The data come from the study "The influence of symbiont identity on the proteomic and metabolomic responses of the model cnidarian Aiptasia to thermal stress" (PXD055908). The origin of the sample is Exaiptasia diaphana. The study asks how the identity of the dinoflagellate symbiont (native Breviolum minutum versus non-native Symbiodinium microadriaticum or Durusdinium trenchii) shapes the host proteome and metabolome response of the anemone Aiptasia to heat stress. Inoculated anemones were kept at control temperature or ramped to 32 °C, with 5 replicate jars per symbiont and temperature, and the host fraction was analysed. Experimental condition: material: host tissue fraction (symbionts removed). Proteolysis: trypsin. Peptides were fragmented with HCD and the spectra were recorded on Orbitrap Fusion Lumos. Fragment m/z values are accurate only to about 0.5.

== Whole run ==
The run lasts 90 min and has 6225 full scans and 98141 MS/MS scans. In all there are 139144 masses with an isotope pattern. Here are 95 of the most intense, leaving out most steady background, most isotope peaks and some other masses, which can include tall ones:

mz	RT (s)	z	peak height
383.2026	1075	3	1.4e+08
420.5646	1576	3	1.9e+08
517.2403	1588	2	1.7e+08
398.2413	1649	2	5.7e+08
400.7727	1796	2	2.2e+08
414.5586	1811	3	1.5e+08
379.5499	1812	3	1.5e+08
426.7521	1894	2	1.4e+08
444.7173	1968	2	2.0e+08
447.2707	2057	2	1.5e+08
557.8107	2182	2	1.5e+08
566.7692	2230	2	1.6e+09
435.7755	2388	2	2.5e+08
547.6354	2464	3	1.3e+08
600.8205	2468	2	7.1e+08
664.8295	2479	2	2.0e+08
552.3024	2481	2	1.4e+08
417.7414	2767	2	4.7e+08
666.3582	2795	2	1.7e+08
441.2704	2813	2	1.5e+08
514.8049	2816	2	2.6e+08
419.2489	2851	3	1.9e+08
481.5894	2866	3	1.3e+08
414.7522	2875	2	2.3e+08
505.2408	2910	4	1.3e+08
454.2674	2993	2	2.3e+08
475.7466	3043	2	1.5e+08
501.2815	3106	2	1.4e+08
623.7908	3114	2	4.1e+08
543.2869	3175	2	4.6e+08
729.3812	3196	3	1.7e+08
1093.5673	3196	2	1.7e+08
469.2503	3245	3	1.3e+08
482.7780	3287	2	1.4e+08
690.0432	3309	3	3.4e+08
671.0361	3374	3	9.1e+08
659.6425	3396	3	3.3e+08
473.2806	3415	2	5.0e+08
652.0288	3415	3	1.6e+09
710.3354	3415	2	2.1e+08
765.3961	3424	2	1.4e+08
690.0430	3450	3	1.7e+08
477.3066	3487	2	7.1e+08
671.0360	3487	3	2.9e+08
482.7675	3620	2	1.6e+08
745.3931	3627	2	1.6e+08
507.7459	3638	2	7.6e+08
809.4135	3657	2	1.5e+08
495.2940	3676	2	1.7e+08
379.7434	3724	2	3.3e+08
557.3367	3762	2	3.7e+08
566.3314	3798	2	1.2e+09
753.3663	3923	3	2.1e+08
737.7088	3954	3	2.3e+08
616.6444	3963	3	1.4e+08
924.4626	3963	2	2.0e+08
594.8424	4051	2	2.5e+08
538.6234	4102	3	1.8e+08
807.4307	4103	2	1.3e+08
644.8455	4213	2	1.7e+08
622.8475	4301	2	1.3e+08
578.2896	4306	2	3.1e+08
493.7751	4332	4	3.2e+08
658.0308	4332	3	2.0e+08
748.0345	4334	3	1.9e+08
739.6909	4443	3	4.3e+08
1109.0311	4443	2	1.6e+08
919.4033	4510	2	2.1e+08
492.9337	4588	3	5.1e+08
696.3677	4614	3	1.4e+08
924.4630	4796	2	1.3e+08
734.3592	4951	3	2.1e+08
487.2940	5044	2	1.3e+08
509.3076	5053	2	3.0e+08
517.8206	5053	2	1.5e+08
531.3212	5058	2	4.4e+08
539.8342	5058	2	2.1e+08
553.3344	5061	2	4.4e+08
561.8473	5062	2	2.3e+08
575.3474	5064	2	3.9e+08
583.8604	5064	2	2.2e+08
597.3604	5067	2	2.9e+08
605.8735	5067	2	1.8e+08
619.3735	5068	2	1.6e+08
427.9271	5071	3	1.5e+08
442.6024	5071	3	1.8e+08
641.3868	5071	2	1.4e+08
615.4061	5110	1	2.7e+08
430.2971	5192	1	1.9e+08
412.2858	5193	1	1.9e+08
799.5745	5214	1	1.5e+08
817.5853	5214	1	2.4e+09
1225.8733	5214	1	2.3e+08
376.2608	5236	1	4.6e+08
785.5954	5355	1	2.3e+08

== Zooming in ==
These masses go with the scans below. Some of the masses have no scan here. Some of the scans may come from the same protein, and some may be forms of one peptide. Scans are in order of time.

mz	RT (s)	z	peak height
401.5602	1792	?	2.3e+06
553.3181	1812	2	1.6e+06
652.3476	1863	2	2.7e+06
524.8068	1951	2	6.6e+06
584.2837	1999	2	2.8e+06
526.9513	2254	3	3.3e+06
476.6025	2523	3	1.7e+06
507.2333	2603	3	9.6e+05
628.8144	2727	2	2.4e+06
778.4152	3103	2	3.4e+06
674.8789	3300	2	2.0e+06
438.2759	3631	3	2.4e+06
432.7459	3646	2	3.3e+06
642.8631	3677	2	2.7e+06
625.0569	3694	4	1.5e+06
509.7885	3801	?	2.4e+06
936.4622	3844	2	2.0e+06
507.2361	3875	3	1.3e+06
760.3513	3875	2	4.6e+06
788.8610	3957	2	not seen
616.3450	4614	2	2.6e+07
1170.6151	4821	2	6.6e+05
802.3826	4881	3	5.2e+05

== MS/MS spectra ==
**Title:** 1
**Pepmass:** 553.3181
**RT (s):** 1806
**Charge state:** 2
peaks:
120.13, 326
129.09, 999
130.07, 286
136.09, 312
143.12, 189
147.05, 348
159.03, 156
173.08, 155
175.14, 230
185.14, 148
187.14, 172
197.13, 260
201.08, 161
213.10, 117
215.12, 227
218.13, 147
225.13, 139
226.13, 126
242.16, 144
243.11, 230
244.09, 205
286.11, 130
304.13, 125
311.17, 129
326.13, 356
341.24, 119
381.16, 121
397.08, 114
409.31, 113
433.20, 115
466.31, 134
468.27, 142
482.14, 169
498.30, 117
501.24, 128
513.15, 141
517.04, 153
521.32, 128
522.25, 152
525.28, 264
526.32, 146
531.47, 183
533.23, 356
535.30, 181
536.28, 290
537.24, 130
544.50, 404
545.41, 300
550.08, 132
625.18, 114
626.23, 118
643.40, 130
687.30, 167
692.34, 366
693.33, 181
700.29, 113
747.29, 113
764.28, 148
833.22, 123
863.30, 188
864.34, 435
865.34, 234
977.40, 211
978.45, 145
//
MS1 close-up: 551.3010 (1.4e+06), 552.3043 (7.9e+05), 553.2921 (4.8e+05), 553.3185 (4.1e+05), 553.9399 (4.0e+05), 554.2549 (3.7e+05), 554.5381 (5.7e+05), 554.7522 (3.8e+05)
Annotated peaks: 129.09 is y1-H2O, 864.34 is y7, 544.50 is precursor-H2O²⁺, 692.34 is y6, 147.05 is y1, 136.09 is imm(Y), 865.34 is y7 isotope, 977.40 is y8, 693.33 is y6 isotope, 482.14 is y4, 201.08 is y2-NH3, 218.13 is y2, 978.45 is y8 isotope, 242.16 is b2, 225.13 is b2-NH3, 381.16 is y3, 397.08 is b3-NH3
Proposed peptide: KLD[Carbamidomethyl]PITYAK [very likely, 90%]
From: Ras-related C3 botulinum toxin substrate 1 (A0A913XYU6)

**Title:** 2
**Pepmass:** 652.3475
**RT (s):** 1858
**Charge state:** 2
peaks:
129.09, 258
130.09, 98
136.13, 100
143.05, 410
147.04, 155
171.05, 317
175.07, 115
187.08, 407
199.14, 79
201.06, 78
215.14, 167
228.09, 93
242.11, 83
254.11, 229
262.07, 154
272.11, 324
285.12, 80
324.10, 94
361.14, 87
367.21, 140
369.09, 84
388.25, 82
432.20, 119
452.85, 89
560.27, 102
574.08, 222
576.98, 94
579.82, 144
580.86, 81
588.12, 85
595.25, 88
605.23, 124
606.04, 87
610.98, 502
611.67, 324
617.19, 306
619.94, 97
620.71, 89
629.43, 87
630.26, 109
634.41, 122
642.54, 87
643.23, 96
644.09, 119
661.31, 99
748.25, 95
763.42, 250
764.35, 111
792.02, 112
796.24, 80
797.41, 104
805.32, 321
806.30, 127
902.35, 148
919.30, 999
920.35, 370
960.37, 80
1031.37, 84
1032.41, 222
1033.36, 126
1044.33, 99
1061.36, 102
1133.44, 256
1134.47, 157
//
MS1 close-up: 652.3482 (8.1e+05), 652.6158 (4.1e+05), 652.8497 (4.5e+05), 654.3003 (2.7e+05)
Annotated peaks: 919.30 is y9, 143.05 is a2, 920.35 is y9 isotope, 272.11 is b3, 805.32 is y8, 171.05 is b2, 617.19 is y12²⁺, 129.09 is y1-H2O, 1133.44 is y11, 254.11 is b3-H2O, 1032.41 is y10, 1134.47 is y11 isotope, 147.04 is y1, 262.07 is y2, 902.35 is y9-NH3, 367.21 is b4-H2O, 806.30 is y8 isotope, 1033.36 is y10 isotope, 432.20 is y4, 560.27 is y5, 661.31 is y6, 748.25 is y7, 361.14 is y3
Proposed peptide: AVTINGSTQAVDK [near certain, 99%]
From: K Homology domain-containing protein (A0A913WQ66)

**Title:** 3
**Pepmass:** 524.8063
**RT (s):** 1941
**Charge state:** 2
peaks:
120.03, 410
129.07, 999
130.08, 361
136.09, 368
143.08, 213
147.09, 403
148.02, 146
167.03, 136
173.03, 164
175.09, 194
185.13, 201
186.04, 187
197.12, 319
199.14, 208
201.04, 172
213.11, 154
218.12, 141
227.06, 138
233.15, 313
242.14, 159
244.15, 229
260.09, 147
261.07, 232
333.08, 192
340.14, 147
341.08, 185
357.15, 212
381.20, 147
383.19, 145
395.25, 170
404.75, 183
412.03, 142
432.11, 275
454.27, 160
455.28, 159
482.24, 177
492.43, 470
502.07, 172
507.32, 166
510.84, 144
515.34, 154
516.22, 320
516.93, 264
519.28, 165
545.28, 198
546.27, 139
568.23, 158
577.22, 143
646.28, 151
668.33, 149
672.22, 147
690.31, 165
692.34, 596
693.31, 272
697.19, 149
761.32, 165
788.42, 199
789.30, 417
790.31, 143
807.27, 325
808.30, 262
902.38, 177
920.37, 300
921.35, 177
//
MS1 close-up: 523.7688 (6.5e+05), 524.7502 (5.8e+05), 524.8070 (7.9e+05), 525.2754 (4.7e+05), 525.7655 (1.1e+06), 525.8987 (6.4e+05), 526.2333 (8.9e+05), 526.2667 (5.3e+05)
Relative to scan 1, this peptide measures about 57.02 Da lighter. Shared peaks include scan 1's b2, y1, y2, y3, y4 and y6. Moved by the same mass: that scan's y7 to 807.27, y8 to 920.37.
Annotated peaks: 129.07 is y1-H2O, 692.34 is y6, 147.09 is y1, 136.09 is imm(Y), 807.27 is y7, 516.22 is precursor-H2O²⁺, 920.37 is y8, 693.31 is y6 isotope, 357.15 is b3, 921.35 is y8 isotope, 482.24 is y4, 902.38 is b8, 201.04 is y2-NH3, 454.27 is b4, 242.14 is b2, 668.33 is b6, 381.20 is y3, 340.14 is b3-NH3, 218.12 is y2
Proposed peptide: KLDPITYAK [near certain, 99%]
From: Ras-related C3 botulinum toxin substrate 1 (A0A913XYU6)

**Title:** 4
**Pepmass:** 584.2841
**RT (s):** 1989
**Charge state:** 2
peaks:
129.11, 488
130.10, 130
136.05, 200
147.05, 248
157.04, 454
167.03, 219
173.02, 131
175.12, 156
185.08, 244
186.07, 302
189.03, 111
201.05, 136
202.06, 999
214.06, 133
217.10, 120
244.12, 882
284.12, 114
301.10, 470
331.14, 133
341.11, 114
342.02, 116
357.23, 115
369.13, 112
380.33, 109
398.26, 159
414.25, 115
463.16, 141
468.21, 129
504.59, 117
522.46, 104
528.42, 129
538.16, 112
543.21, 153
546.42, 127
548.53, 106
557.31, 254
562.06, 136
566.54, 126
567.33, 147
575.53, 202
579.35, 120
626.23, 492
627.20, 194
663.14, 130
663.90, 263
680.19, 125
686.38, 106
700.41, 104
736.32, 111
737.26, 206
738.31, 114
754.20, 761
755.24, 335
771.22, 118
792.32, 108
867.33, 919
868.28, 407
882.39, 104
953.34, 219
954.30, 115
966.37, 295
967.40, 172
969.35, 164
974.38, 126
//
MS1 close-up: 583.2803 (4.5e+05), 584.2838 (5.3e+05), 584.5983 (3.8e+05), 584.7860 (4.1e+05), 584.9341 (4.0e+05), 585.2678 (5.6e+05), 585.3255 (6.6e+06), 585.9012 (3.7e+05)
Annotated peaks: 202.06 is b2, 867.33 is y6, 754.20 is y5, 626.23 is y4, 301.10 is b3, 157.04 is y1-H2O, 868.28 is y6 isotope, 755.24 is y5 isotope, 966.37 is y7, 185.08 is b2-NH3, 737.26 is y5-NH3, 136.05 is imm(Y), 627.20 is y4 isotope, 967.40 is y7 isotope, 175.12 is y1, 463.16 is y3, 414.25 is b4, 284.12 is b3-NH3, 738.31 is y5-NH3 isotope
Proposed peptide: SNVLQYQC[Carbamidomethyl]R [near certain, 99%]
From: Aminopeptidase (A0A913X853)

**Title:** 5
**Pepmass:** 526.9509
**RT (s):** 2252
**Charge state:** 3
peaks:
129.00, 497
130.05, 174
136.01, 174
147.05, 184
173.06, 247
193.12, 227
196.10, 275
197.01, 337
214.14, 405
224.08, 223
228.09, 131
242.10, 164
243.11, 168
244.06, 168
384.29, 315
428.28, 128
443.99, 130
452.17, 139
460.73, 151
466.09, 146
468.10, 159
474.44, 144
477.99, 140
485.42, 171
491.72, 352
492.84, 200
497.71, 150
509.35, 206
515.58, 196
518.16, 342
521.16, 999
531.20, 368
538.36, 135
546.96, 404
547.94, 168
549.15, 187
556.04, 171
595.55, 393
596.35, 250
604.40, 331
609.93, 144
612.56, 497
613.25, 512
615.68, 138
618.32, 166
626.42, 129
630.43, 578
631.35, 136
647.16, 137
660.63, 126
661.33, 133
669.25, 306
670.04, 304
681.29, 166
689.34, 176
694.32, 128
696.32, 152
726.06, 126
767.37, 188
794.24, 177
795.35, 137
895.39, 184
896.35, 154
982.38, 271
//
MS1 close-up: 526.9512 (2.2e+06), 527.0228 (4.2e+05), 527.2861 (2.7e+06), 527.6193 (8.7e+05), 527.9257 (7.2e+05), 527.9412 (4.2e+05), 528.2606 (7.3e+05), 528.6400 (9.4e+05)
Annotated peaks: 521.16 is precursor-H2O³⁺, 630.43 is y5, 613.25 is y11²⁺, 214.14 is a2, 531.20 is y4, 491.72 is y9²⁺, 384.29 is y6²⁺ or y3-H2O, 669.25 is y12²⁺, 982.38 is y9, 224.08 is b2-H2O, 767.37 is y6, 895.39 is y8, 556.04 is y10²⁺, 242.10 is b2, 452.17 is b4-NH3, 631.35 is y5 isotope, 726.06 is y13²⁺
Proposed peptide: QIINQSGAHVELNR [near certain, 99%]
From: K Homology domain-containing protein (A0A913WQ66)

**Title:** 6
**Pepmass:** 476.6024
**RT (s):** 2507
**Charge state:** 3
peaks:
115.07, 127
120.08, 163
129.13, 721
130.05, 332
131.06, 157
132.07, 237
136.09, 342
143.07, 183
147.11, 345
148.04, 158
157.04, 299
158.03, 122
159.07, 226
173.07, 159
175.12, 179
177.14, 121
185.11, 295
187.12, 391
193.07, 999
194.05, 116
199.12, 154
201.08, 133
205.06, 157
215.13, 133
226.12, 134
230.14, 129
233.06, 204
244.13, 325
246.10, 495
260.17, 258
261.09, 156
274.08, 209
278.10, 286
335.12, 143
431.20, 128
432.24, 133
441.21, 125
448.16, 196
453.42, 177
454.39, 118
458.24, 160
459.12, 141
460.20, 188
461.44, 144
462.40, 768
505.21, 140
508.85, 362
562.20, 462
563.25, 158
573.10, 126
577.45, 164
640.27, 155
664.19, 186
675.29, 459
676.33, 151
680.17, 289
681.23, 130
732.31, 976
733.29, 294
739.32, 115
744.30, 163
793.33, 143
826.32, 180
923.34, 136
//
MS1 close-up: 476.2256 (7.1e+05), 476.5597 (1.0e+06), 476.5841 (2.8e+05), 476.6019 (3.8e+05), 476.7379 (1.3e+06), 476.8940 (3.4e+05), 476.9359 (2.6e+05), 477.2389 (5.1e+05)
Annotated peaks: 462.40 is b9²⁺, 129.13 is y1-H2O, 508.85 is y9²⁺, 147.11 is y1, 157.04 is a2, 185.11 is b2, 460.20 is y8²⁺, 120.08 is imm(F), 505.21 is y4, 923.34 is b9, 573.10 is y10²⁺
Proposed peptide: AIVKPPETSPFNK [very likely, 90%]
From: NAD(P) transhydrogenase, mitochondrial (A0A913XUK3)

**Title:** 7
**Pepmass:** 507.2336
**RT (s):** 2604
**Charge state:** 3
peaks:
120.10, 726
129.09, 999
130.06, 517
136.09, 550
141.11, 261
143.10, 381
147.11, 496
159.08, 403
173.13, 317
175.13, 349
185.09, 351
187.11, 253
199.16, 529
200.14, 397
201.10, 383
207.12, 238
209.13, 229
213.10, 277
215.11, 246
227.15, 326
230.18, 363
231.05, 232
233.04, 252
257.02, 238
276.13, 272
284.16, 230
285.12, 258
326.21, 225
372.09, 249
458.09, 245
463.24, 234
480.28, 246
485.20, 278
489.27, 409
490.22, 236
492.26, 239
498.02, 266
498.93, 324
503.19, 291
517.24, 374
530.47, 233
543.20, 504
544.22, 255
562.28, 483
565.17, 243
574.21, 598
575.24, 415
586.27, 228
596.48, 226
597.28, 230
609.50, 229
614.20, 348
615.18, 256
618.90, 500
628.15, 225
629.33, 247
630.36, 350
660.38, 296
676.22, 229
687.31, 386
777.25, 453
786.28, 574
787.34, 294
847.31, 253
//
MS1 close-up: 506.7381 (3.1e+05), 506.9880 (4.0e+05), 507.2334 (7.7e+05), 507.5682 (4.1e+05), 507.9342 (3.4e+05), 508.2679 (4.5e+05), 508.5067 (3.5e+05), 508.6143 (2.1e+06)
Annotated peaks: 129.09 is y1-H2O, 136.09 is imm(Y), 543.20 is b5, 147.11 is y1, 777.25 is y6, 489.27 is y8²⁺, 159.08 is imm(W), 687.31 is b12²⁺, 614.20 is b6, 372.09 is b3 or b7²⁺, 480.28 is b9²⁺ or y8-H2O²⁺, 215.11 is b4²⁺, 209.13 is b2, 676.22 is y5
Proposed peptide: HAYGNAETDDLWK [near certain, 99%]
From: Aminopeptidase (A0A913X853)

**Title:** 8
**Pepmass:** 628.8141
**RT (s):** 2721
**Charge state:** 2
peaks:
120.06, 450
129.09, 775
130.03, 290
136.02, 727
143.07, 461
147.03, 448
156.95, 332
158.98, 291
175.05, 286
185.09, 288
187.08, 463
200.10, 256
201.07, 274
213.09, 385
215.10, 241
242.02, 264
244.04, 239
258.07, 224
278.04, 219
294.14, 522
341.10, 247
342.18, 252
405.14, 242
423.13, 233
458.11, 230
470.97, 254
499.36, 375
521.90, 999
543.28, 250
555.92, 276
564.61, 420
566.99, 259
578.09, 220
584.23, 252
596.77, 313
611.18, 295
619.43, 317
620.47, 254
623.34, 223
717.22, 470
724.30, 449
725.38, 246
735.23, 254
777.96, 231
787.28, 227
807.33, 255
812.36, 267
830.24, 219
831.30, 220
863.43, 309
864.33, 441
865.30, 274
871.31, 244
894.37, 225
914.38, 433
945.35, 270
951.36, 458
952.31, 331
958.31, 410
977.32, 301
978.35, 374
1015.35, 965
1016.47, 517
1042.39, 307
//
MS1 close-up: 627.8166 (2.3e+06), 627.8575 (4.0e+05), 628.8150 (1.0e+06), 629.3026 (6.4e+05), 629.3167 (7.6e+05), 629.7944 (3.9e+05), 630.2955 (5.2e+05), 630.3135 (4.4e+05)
Annotated peaks: 1015.35 is y9, 129.09 is b2, 294.14 is y2, 1016.47 is y9 isotope, 717.22 is b8-H2O, 120.06 is imm(F), 724.30 is y6, 147.03 is y1, 564.61 is y10²⁺, 958.31 is y8, 619.43 is precursor-H2O²⁺, 945.35 is b10-H2O, 242.02 is b3, 735.23 is b8, 725.38 is y6 isotope, 871.31 is y7, 405.14 is y3-H2O, 423.13 is y3, 623.34 is y5
Proposed peptide: AGLGSM[Oxidation]TTVEFK [near certain, 99%]
From: K Homology domain-containing protein (A0A913WQ66)

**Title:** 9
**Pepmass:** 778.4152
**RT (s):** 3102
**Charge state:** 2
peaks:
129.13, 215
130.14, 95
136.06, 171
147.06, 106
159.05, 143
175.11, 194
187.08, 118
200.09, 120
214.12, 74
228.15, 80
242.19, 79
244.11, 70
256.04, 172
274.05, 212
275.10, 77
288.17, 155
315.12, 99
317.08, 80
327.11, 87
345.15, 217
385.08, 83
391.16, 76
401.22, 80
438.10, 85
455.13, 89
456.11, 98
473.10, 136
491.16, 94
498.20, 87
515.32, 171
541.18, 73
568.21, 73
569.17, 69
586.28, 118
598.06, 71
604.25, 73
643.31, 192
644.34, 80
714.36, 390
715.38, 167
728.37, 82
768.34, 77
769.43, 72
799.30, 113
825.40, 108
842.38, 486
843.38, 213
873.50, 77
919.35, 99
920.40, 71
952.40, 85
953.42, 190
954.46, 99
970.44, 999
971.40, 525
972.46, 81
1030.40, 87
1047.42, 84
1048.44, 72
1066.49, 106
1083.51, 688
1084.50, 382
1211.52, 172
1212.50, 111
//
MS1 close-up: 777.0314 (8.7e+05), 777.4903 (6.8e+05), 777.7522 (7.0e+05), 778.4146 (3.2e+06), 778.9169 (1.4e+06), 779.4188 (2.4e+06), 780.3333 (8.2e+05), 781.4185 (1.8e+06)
Annotated peaks: 970.44 is y8, 1083.51 is y9, 971.40 is y8 isotope, 842.38 is y7 or b8, 714.36 is y6, 1084.50 is y9 isotope, 345.15 is b4, 274.05 is b3, 175.11 is y1, 643.31 is y5, 1211.52 is y10, 256.04 is b3-H2O, 515.32 is y4, 715.38 is y6 isotope, 288.17 is y2, 159.05 is b2, 473.10 is b5, 586.28 is b6, 1212.50 is y10 isotope, 825.40 is y7-NH3 or b8-NH3, 456.11 is b5-NH3, 455.13 is b5-H2O, 498.20 is y4-NH3, 327.11 is b4-H2O, 317.08 is a4, 401.22 is y3, 644.34 is y5 isotope, 568.21 is b6-H2O
Proposed peptide: GTDAQIQQAQNIIR [near certain, 99%]
From: K Homology domain-containing protein (A0A913WQ66)

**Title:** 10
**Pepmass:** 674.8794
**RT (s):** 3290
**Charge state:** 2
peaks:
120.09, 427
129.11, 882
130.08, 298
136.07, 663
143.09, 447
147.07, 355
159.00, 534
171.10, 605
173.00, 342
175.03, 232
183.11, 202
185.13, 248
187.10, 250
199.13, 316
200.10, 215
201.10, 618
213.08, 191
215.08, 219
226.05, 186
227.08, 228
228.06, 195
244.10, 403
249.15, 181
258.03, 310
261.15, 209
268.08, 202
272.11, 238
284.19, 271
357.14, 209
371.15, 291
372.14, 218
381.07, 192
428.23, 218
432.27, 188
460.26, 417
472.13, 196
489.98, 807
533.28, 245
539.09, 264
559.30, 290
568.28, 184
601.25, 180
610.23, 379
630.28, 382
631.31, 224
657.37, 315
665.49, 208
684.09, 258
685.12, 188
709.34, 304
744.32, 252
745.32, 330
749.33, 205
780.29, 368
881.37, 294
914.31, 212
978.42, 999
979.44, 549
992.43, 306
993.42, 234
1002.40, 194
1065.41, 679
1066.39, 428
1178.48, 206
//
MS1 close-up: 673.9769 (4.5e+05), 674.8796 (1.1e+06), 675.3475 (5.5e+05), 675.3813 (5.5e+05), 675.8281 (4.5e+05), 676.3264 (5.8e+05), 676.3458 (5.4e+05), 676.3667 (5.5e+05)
Annotated peaks: 978.42 is y9, 129.11 is y1-H2O, 489.98 is y9²⁺, 1065.41 is y10, 136.07 is imm(Y), 171.10 is b2, 979.44 is y9 isotope, 143.09 is a2, 1066.39 is y10 isotope, 610.23 is y5, 780.29 is y7, 147.07 is y1, 709.34 is y6, 881.37 is y8, 371.15 is b4, 284.19 is b3, 539.09 is y4, 533.28 is y10²⁺, 1178.48 is y11, 432.27 is y8-H2O²⁺
Proposed peptide: VAISPTAVAQYTK [near certain, 99%]
From: NAD(P) transhydrogenase, mitochondrial (A0A913XUK3)

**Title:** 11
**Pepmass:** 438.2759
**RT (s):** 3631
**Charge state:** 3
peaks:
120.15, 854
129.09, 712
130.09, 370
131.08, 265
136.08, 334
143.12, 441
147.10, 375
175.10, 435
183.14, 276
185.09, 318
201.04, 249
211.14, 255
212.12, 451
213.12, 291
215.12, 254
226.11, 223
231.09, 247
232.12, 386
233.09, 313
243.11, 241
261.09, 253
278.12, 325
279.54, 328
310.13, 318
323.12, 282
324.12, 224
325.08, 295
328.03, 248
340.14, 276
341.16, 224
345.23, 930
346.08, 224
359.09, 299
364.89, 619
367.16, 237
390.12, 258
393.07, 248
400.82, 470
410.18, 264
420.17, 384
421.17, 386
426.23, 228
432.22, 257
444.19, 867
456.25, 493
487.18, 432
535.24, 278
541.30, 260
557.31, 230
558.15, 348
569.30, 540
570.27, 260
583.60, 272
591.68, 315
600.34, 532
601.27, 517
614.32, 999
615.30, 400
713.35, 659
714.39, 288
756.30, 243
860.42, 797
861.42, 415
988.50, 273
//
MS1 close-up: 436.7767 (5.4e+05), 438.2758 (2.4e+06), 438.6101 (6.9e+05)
Annotated peaks: 614.32 is y6, 345.23 is y3, 444.19 is y4, 120.15 is imm(F), 860.42 is y8, 713.35 is y7, 600.34 is b5 or y11²⁺, 400.82 is y11³⁺, 175.10 is y1, 861.42 is y8 isotope, 615.30 is y6 isotope, 232.12 is y2, 325.08 is b3, 714.39 is y7 isotope, 183.14 is a2, 988.50 is y9, 541.30 is b10²⁺, 432.22 is precursor-H2O³⁺, 211.14 is b2, 215.12 is y2-NH3, 756.30 is b7, 557.31 is y5, 426.23 is y4-H2O or b8-H2O²⁺
Proposed peptide: IPNKFVGLVIGR [near certain, 99%]
From: K Homology domain-containing protein (A0A913WQ66)

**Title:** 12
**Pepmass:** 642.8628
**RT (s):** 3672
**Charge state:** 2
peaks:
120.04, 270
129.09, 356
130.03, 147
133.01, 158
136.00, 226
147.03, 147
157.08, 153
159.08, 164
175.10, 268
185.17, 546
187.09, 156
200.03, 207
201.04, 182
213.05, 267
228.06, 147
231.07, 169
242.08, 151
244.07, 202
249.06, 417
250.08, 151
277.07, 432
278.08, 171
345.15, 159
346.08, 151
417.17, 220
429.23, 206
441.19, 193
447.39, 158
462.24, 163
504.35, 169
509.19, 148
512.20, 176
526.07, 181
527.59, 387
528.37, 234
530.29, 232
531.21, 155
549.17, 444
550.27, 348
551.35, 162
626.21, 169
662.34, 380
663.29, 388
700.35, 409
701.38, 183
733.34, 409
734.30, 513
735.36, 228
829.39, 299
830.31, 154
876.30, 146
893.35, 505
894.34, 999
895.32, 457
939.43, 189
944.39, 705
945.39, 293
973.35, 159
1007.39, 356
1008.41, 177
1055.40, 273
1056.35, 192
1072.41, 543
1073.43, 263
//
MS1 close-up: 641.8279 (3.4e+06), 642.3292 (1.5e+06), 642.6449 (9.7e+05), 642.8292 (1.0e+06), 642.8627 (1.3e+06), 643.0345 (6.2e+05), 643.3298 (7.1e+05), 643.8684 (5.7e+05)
Annotated peaks: 944.39 is y8, 185.17 is a2, 1072.41 is y9, 700.35 is y6, 829.39 is y7, 945.39 is y8 isotope, 1055.40 is y9-NH3, 175.10 is y1, 213.05 is b2, 1073.43 is y9 isotope, 530.29 is y4, 417.17 is y3, 1056.35 is y9-NH3 isotope, 701.38 is y6 isotope, 512.20 is y4-H2O, 830.31 is y7 isotope, 157.08 is y1-H2O
Proposed peptide: VLQDEGLLLER [near certain, 99%]
From: Anoctamin (A0A913XA30)

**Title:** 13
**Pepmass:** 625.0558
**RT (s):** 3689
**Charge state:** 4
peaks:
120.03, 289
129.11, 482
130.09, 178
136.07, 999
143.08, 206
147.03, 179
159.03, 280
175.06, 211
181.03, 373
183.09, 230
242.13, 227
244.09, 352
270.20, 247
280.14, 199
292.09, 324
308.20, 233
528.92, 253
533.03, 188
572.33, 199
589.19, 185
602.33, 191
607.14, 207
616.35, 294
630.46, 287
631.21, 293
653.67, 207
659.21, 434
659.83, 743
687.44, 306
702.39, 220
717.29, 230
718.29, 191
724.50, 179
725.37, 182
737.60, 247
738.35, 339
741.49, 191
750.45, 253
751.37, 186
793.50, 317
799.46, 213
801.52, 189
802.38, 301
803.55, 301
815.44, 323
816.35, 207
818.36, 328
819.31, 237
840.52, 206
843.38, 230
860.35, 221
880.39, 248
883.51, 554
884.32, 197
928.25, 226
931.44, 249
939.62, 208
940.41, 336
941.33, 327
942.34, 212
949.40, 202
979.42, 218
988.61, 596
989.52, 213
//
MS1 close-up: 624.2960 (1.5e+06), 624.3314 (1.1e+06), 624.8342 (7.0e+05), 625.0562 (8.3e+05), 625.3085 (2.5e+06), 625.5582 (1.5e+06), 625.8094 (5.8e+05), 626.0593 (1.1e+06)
Annotated peaks: 136.07 is imm(Y), 988.61 is y17²⁺, 883.51 is y15²⁺, 738.35 is y13²⁺, 940.41 is y16²⁺, 292.09 is b2, 687.44 is y12²⁺, 802.38 is y14²⁺, 631.21 is y11²⁺, 120.03 is imm(F), 843.38 is b14²⁺, 928.25 is y8, 175.06 is y1, 602.33 is y10²⁺ or b5-NH3
Proposed peptide: YQTEPLYQTLGFKDEGSHLDR [near certain, 99%]
From: Aminopeptidase (A0A913X853)

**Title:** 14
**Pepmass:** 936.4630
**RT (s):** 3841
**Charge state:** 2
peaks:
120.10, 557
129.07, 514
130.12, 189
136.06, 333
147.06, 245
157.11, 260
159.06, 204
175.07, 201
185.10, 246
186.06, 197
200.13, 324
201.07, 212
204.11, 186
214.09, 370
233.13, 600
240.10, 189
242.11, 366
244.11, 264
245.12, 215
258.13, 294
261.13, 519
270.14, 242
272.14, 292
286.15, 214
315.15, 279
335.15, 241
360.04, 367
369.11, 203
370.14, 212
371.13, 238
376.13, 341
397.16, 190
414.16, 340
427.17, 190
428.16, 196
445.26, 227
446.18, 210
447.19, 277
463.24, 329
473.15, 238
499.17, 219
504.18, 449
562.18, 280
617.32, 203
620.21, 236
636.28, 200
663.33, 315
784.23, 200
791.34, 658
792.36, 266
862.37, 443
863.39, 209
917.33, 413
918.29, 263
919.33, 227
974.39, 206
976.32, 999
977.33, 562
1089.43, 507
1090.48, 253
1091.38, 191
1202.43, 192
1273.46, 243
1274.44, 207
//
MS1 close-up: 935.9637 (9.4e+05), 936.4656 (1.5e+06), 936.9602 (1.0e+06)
Annotated peaks: 976.32 is y10, 791.34 is y8, 233.13 is a2, 977.33 is y10 isotope, 261.13 is b2, 129.07 is y1-H2O, 1089.43 is y11, 862.37 is y9, 376.13 is b3, 136.06 is imm(Y), 463.24 is y4, 663.33 is y6, 562.18 is y5, 792.36 is y8 isotope, 1090.48 is y11 isotope, 147.06 is y1, 335.15 is y3, 620.21 is b5, 445.26 is y4-H2O, 863.39 is y9 isotope
Proposed peptide: FLDEDYINAGATVQSTK [very likely, 90%]
From: NAD(P) transhydrogenase, mitochondrial (A0A913XUK3)

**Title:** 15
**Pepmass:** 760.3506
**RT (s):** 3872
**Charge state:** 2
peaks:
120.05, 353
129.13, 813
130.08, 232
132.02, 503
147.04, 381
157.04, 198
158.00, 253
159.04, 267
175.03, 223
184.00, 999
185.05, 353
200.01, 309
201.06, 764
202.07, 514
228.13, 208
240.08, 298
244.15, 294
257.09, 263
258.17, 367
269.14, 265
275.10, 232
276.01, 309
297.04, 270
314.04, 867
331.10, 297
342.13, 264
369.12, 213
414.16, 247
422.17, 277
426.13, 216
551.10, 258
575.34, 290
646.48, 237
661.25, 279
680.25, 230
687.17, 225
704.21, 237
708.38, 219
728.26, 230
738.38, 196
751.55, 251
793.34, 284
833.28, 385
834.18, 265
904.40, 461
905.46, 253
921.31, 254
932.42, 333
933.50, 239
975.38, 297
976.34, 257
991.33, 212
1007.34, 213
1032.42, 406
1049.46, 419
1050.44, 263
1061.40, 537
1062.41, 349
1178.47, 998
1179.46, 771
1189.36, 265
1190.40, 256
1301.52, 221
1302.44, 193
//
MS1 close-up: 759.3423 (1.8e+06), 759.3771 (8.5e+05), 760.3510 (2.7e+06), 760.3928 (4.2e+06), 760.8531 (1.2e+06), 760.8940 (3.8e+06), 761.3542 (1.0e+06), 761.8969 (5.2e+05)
Annotated peaks: 184.00 is b2-H2O, 314.04 is b3-NH3, 129.13 is y1-H2O, 1061.40 is y8, 833.28 is y6, 147.04 is y1, 1062.41 is y8 isotope, 932.42 is y7, 276.01 is y2, 331.10 is b3, 575.34 is y4, 159.04 is imm(W), 1189.36 is y9, 834.18 is y6 isotope, 751.55 is precursor-H2O²⁺, 933.50 is y7 isotope, 704.21 is y5, 687.17 is b6, 1301.52 is y10-NH3, 1302.44 is y10-NH3 isotope
Proposed peptide: SNEQEVEEWLEK [near certain, 99%]
From: Aminopeptidase (A0A913X853)

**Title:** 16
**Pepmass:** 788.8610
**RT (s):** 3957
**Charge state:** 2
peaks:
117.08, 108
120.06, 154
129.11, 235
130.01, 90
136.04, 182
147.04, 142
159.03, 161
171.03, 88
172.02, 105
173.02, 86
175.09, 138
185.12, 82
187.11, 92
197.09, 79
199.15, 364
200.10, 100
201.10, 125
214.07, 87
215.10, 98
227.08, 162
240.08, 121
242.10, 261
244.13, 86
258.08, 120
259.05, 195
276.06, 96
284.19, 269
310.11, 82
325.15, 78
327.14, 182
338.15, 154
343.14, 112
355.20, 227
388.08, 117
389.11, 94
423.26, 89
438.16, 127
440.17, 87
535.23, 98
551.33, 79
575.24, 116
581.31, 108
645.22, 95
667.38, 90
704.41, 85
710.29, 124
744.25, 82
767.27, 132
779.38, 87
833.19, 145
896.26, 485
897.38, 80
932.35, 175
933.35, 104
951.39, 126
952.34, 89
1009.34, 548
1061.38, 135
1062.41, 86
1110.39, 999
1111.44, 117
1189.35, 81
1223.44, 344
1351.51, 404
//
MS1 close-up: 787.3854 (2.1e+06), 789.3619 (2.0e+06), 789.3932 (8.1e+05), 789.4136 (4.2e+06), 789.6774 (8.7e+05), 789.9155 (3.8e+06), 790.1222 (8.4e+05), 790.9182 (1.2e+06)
Relative to scan 15, the neutral mass is about 57.02 Da heavier. The peaks in common include that scan's y1, y2, y4, y6, y7, y8 and y9. Moved by the same mass: that scan's b3 to 388.08, b6 to 744.25.
Annotated peaks: 259.05 is b2, 932.35 is y7, 159.03 is imm(W), 833.19 is y6, 147.04 is y1, 1061.38 is y8, 258.08 is y2-H2O, 388.08 is b3, 575.24 is y4, 117.08 is a1, 933.35 is y7 isotope, 276.06 is y2, 645.22 is b5, 389.11 is y3, 1062.41 is y8 isotope, 744.25 is b6, 1189.35 is y9
Proposed peptide: [Carbamidomethyl]-SNEQEVEEWLEK [toss-up, 60%]; alternatively SNE[Carbamidomethyl]QEVEEWLEK [long shot, 5%]
From: Aminopeptidase (A0A913X853), if the peptide is right

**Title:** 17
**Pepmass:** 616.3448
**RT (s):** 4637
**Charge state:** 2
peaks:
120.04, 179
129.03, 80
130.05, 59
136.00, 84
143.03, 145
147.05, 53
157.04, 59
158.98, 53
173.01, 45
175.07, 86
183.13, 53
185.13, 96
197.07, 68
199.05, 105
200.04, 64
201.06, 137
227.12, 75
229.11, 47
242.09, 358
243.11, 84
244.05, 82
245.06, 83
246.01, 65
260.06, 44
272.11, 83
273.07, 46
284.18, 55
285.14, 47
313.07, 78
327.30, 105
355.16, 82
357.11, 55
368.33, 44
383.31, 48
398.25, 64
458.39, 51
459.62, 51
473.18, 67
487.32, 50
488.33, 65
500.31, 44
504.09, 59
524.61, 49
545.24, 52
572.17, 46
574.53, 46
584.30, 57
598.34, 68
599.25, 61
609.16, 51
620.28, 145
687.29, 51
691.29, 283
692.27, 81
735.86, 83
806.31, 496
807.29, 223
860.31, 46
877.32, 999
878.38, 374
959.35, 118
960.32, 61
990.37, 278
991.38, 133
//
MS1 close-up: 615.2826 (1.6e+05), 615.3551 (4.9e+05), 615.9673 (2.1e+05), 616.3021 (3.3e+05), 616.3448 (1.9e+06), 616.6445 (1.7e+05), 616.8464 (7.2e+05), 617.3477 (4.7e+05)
Annotated peaks: 877.32 is y8, 806.31 is y7, 878.38 is y8 isotope, 242.09 is b3, 691.29 is y6, 990.37 is y9, 807.29 is y7 isotope, 120.04 is imm(F), 620.28 is y5, 991.38 is y9 isotope, 175.07 is y1, 355.16 is b4, 692.27 is y6 isotope, 129.03 is b2, 473.18 is y4, 398.25 is a5, 157.04 is y1-H2O, 584.30 is a7, 229.11 is y2-NH3, 860.31 is y8-NH3
Proposed peptide: AGLIADAFNLAR [near certain, 99%]
From: Aminopeptidase (A0A913X853)

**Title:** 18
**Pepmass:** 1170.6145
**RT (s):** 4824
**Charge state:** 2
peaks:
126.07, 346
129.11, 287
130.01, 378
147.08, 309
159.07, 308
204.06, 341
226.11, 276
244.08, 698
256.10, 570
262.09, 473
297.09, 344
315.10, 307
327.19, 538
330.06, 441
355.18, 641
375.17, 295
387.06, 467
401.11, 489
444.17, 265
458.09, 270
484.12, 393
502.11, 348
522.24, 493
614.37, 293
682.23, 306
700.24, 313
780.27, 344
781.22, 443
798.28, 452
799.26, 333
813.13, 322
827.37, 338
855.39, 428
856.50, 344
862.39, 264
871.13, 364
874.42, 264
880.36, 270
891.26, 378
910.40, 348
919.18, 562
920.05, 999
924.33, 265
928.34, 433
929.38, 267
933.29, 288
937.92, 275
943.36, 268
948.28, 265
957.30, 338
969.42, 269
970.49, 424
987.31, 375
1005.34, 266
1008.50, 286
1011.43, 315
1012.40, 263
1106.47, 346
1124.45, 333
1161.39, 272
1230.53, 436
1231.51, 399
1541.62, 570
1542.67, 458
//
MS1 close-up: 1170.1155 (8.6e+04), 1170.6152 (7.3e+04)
Annotated peaks: 244.08 is y2 or b2, 1541.62 is y14, 1542.67 is y14 isotope, 798.28 is b8, 781.22 is b8-NH3, 1230.53 is y11, 855.39 is y8, 970.49 is y9, 1231.51 is y11 isotope, 297.09 is b3-H2O, 780.27 is b8-H2O, 147.08 is y1, 315.10 is b3, 682.23 is b7-NH3, 614.37 is y6, 129.11 is y1-H2O, 1008.50 is b10, 226.11 is y2-H2O or b2-H2O, 444.17 is b4, 948.28 is y18²⁺
Proposed peptide: ENAEPSAVPLTPYDQLTIGVPK via the M+1 peak [near certain, 99%]
From: NAD(P) transhydrogenase, mitochondrial (A0A913XUK3)

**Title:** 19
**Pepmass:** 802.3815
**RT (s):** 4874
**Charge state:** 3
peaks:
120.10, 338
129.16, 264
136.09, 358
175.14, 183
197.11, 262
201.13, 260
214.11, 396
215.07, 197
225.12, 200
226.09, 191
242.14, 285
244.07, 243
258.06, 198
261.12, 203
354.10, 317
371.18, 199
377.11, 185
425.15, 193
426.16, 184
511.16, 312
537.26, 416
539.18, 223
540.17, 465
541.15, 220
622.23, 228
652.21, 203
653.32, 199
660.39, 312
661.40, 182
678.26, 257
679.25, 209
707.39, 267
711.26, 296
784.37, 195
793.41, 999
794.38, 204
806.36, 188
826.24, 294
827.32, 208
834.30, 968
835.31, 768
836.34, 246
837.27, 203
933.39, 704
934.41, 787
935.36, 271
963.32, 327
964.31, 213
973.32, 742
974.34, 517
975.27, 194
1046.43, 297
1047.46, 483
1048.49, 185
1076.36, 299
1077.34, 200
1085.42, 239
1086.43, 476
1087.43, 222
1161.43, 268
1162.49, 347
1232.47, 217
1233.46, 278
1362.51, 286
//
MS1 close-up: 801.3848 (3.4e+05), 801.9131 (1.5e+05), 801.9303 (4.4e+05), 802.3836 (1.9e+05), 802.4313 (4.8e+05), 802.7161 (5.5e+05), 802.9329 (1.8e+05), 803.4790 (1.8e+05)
Annotated peaks: 834.30 is b7, 973.32 is y8, 974.34 is y8 isotope, 1086.43 is y9, 136.09 is imm(Y), 120.10 is imm(F), 963.32 is b8, 511.16 is y4, 660.39 is b11²⁺, 1076.36 is b9, 1046.43 is y17²⁺, 711.26 is y6, 826.24 is y7, 244.07 is y2-NH3, 622.23 is b5, 539.18 is b9²⁺, 1087.43 is y9 isotope, 964.31 is b8 isotope, 261.12 is y2, 1077.34 is b9 isotope
Proposed peptide: VDVNH[Carbamidomethyl]PDEINEIFDSISYNK [toss-up, 50%]; alternatively [Carbamidomethyl]-VDVNHPDEINEIFDSISYNK [long shot, 10%]
From: Aminopeptidase (A0A913X853), if the peptide is right

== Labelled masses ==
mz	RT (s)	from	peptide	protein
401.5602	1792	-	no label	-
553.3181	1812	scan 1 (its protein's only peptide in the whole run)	KLD[Carbamidomethyl]PITYAK	Ras-related C3 botulinum toxin substrate 1 (A0A913XYU6) (rests on one peptide)
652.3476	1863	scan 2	AVTINGSTQAVDK	K Homology domain-containing protein (A0A913WQ66)
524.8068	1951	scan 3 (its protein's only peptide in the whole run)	KLDPITYAK	Ras-related C3 botulinum toxin substrate 1 (A0A913XYU6) (rests on one peptide)
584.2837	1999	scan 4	SNVLQYQC[Carbamidomethyl]R	Aminopeptidase (A0A913X853)
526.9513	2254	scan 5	QIINQSGAHVELNR	K Homology domain-containing protein (A0A913WQ66)
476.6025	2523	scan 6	AIVKPPETSPFNK	NAD(P) transhydrogenase, mitochondrial (A0A913XUK3)
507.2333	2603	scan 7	HAYGNAETDDLWK	Aminopeptidase (A0A913X853)
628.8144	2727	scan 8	AGLGSM[Oxidation]TTVEFK	K Homology domain-containing protein (A0A913WQ66)
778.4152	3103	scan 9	GTDAQIQQAQNIIR	K Homology domain-containing protein (A0A913WQ66)
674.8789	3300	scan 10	VAISPTAVAQYTK	NAD(P) transhydrogenase, mitochondrial (A0A913XUK3)
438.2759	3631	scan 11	IPNKFVGLVIGR	K Homology domain-containing protein (A0A913WQ66)
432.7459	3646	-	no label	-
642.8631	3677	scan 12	VLQDEGLLLER	Anoctamin (A0A913XA30)
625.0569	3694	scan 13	YQTEPLYQTLGFKDEGSHLDR	Aminopeptidase (A0A913X853)
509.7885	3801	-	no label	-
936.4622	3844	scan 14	FLDEDYINAGATVQSTK	NAD(P) transhydrogenase, mitochondrial (A0A913XUK3)
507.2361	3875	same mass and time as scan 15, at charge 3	SNEQEVEEWLEK	Aminopeptidase (A0A913X853)
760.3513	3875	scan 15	SNEQEVEEWLEK	Aminopeptidase (A0A913X853)
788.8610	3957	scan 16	[Carbamidomethyl]-SNEQEVEEWLEK (uncertain)	Aminopeptidase (A0A913X853), if the peptide is right
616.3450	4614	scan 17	AGLIADAFNLAR	Aminopeptidase (A0A913X853)
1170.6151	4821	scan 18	ENAEPSAVPLTPYDQLTIGVPK via the M+1 peak	NAD(P) transhydrogenase, mitochondrial (A0A913XUK3)
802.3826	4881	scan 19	VDVNH[Carbamidomethyl]PDEINEIFDSISYNK (uncertain)	Aminopeptidase (A0A913X853), if the peptide is right

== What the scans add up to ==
- Scans 2, 5, 8, 9 and 11: 5 peptides of K Homology domain-containing protein (A0A913WQ66). These scans cover residues 107-130, 163-175, 413-426 and 441-454 of its 620 residues.
- Scans 4, 7, 13, 15 and 17: 5 peptides of Aminopeptidase (A0A913X853). These scans cover residues 522-534, 677-688, 743-763, 767-775 and 965-976 of its 984 residues. Scans 16 and 19 may belong here too.
- Scans 6, 10, 14 and 18: 4 peptides of NAD(P) transhydrogenase, mitochondrial (A0A913XUK3). These scans cover residues 64-85, 94-106, 123-139 and 463-475 of its 1092 residues.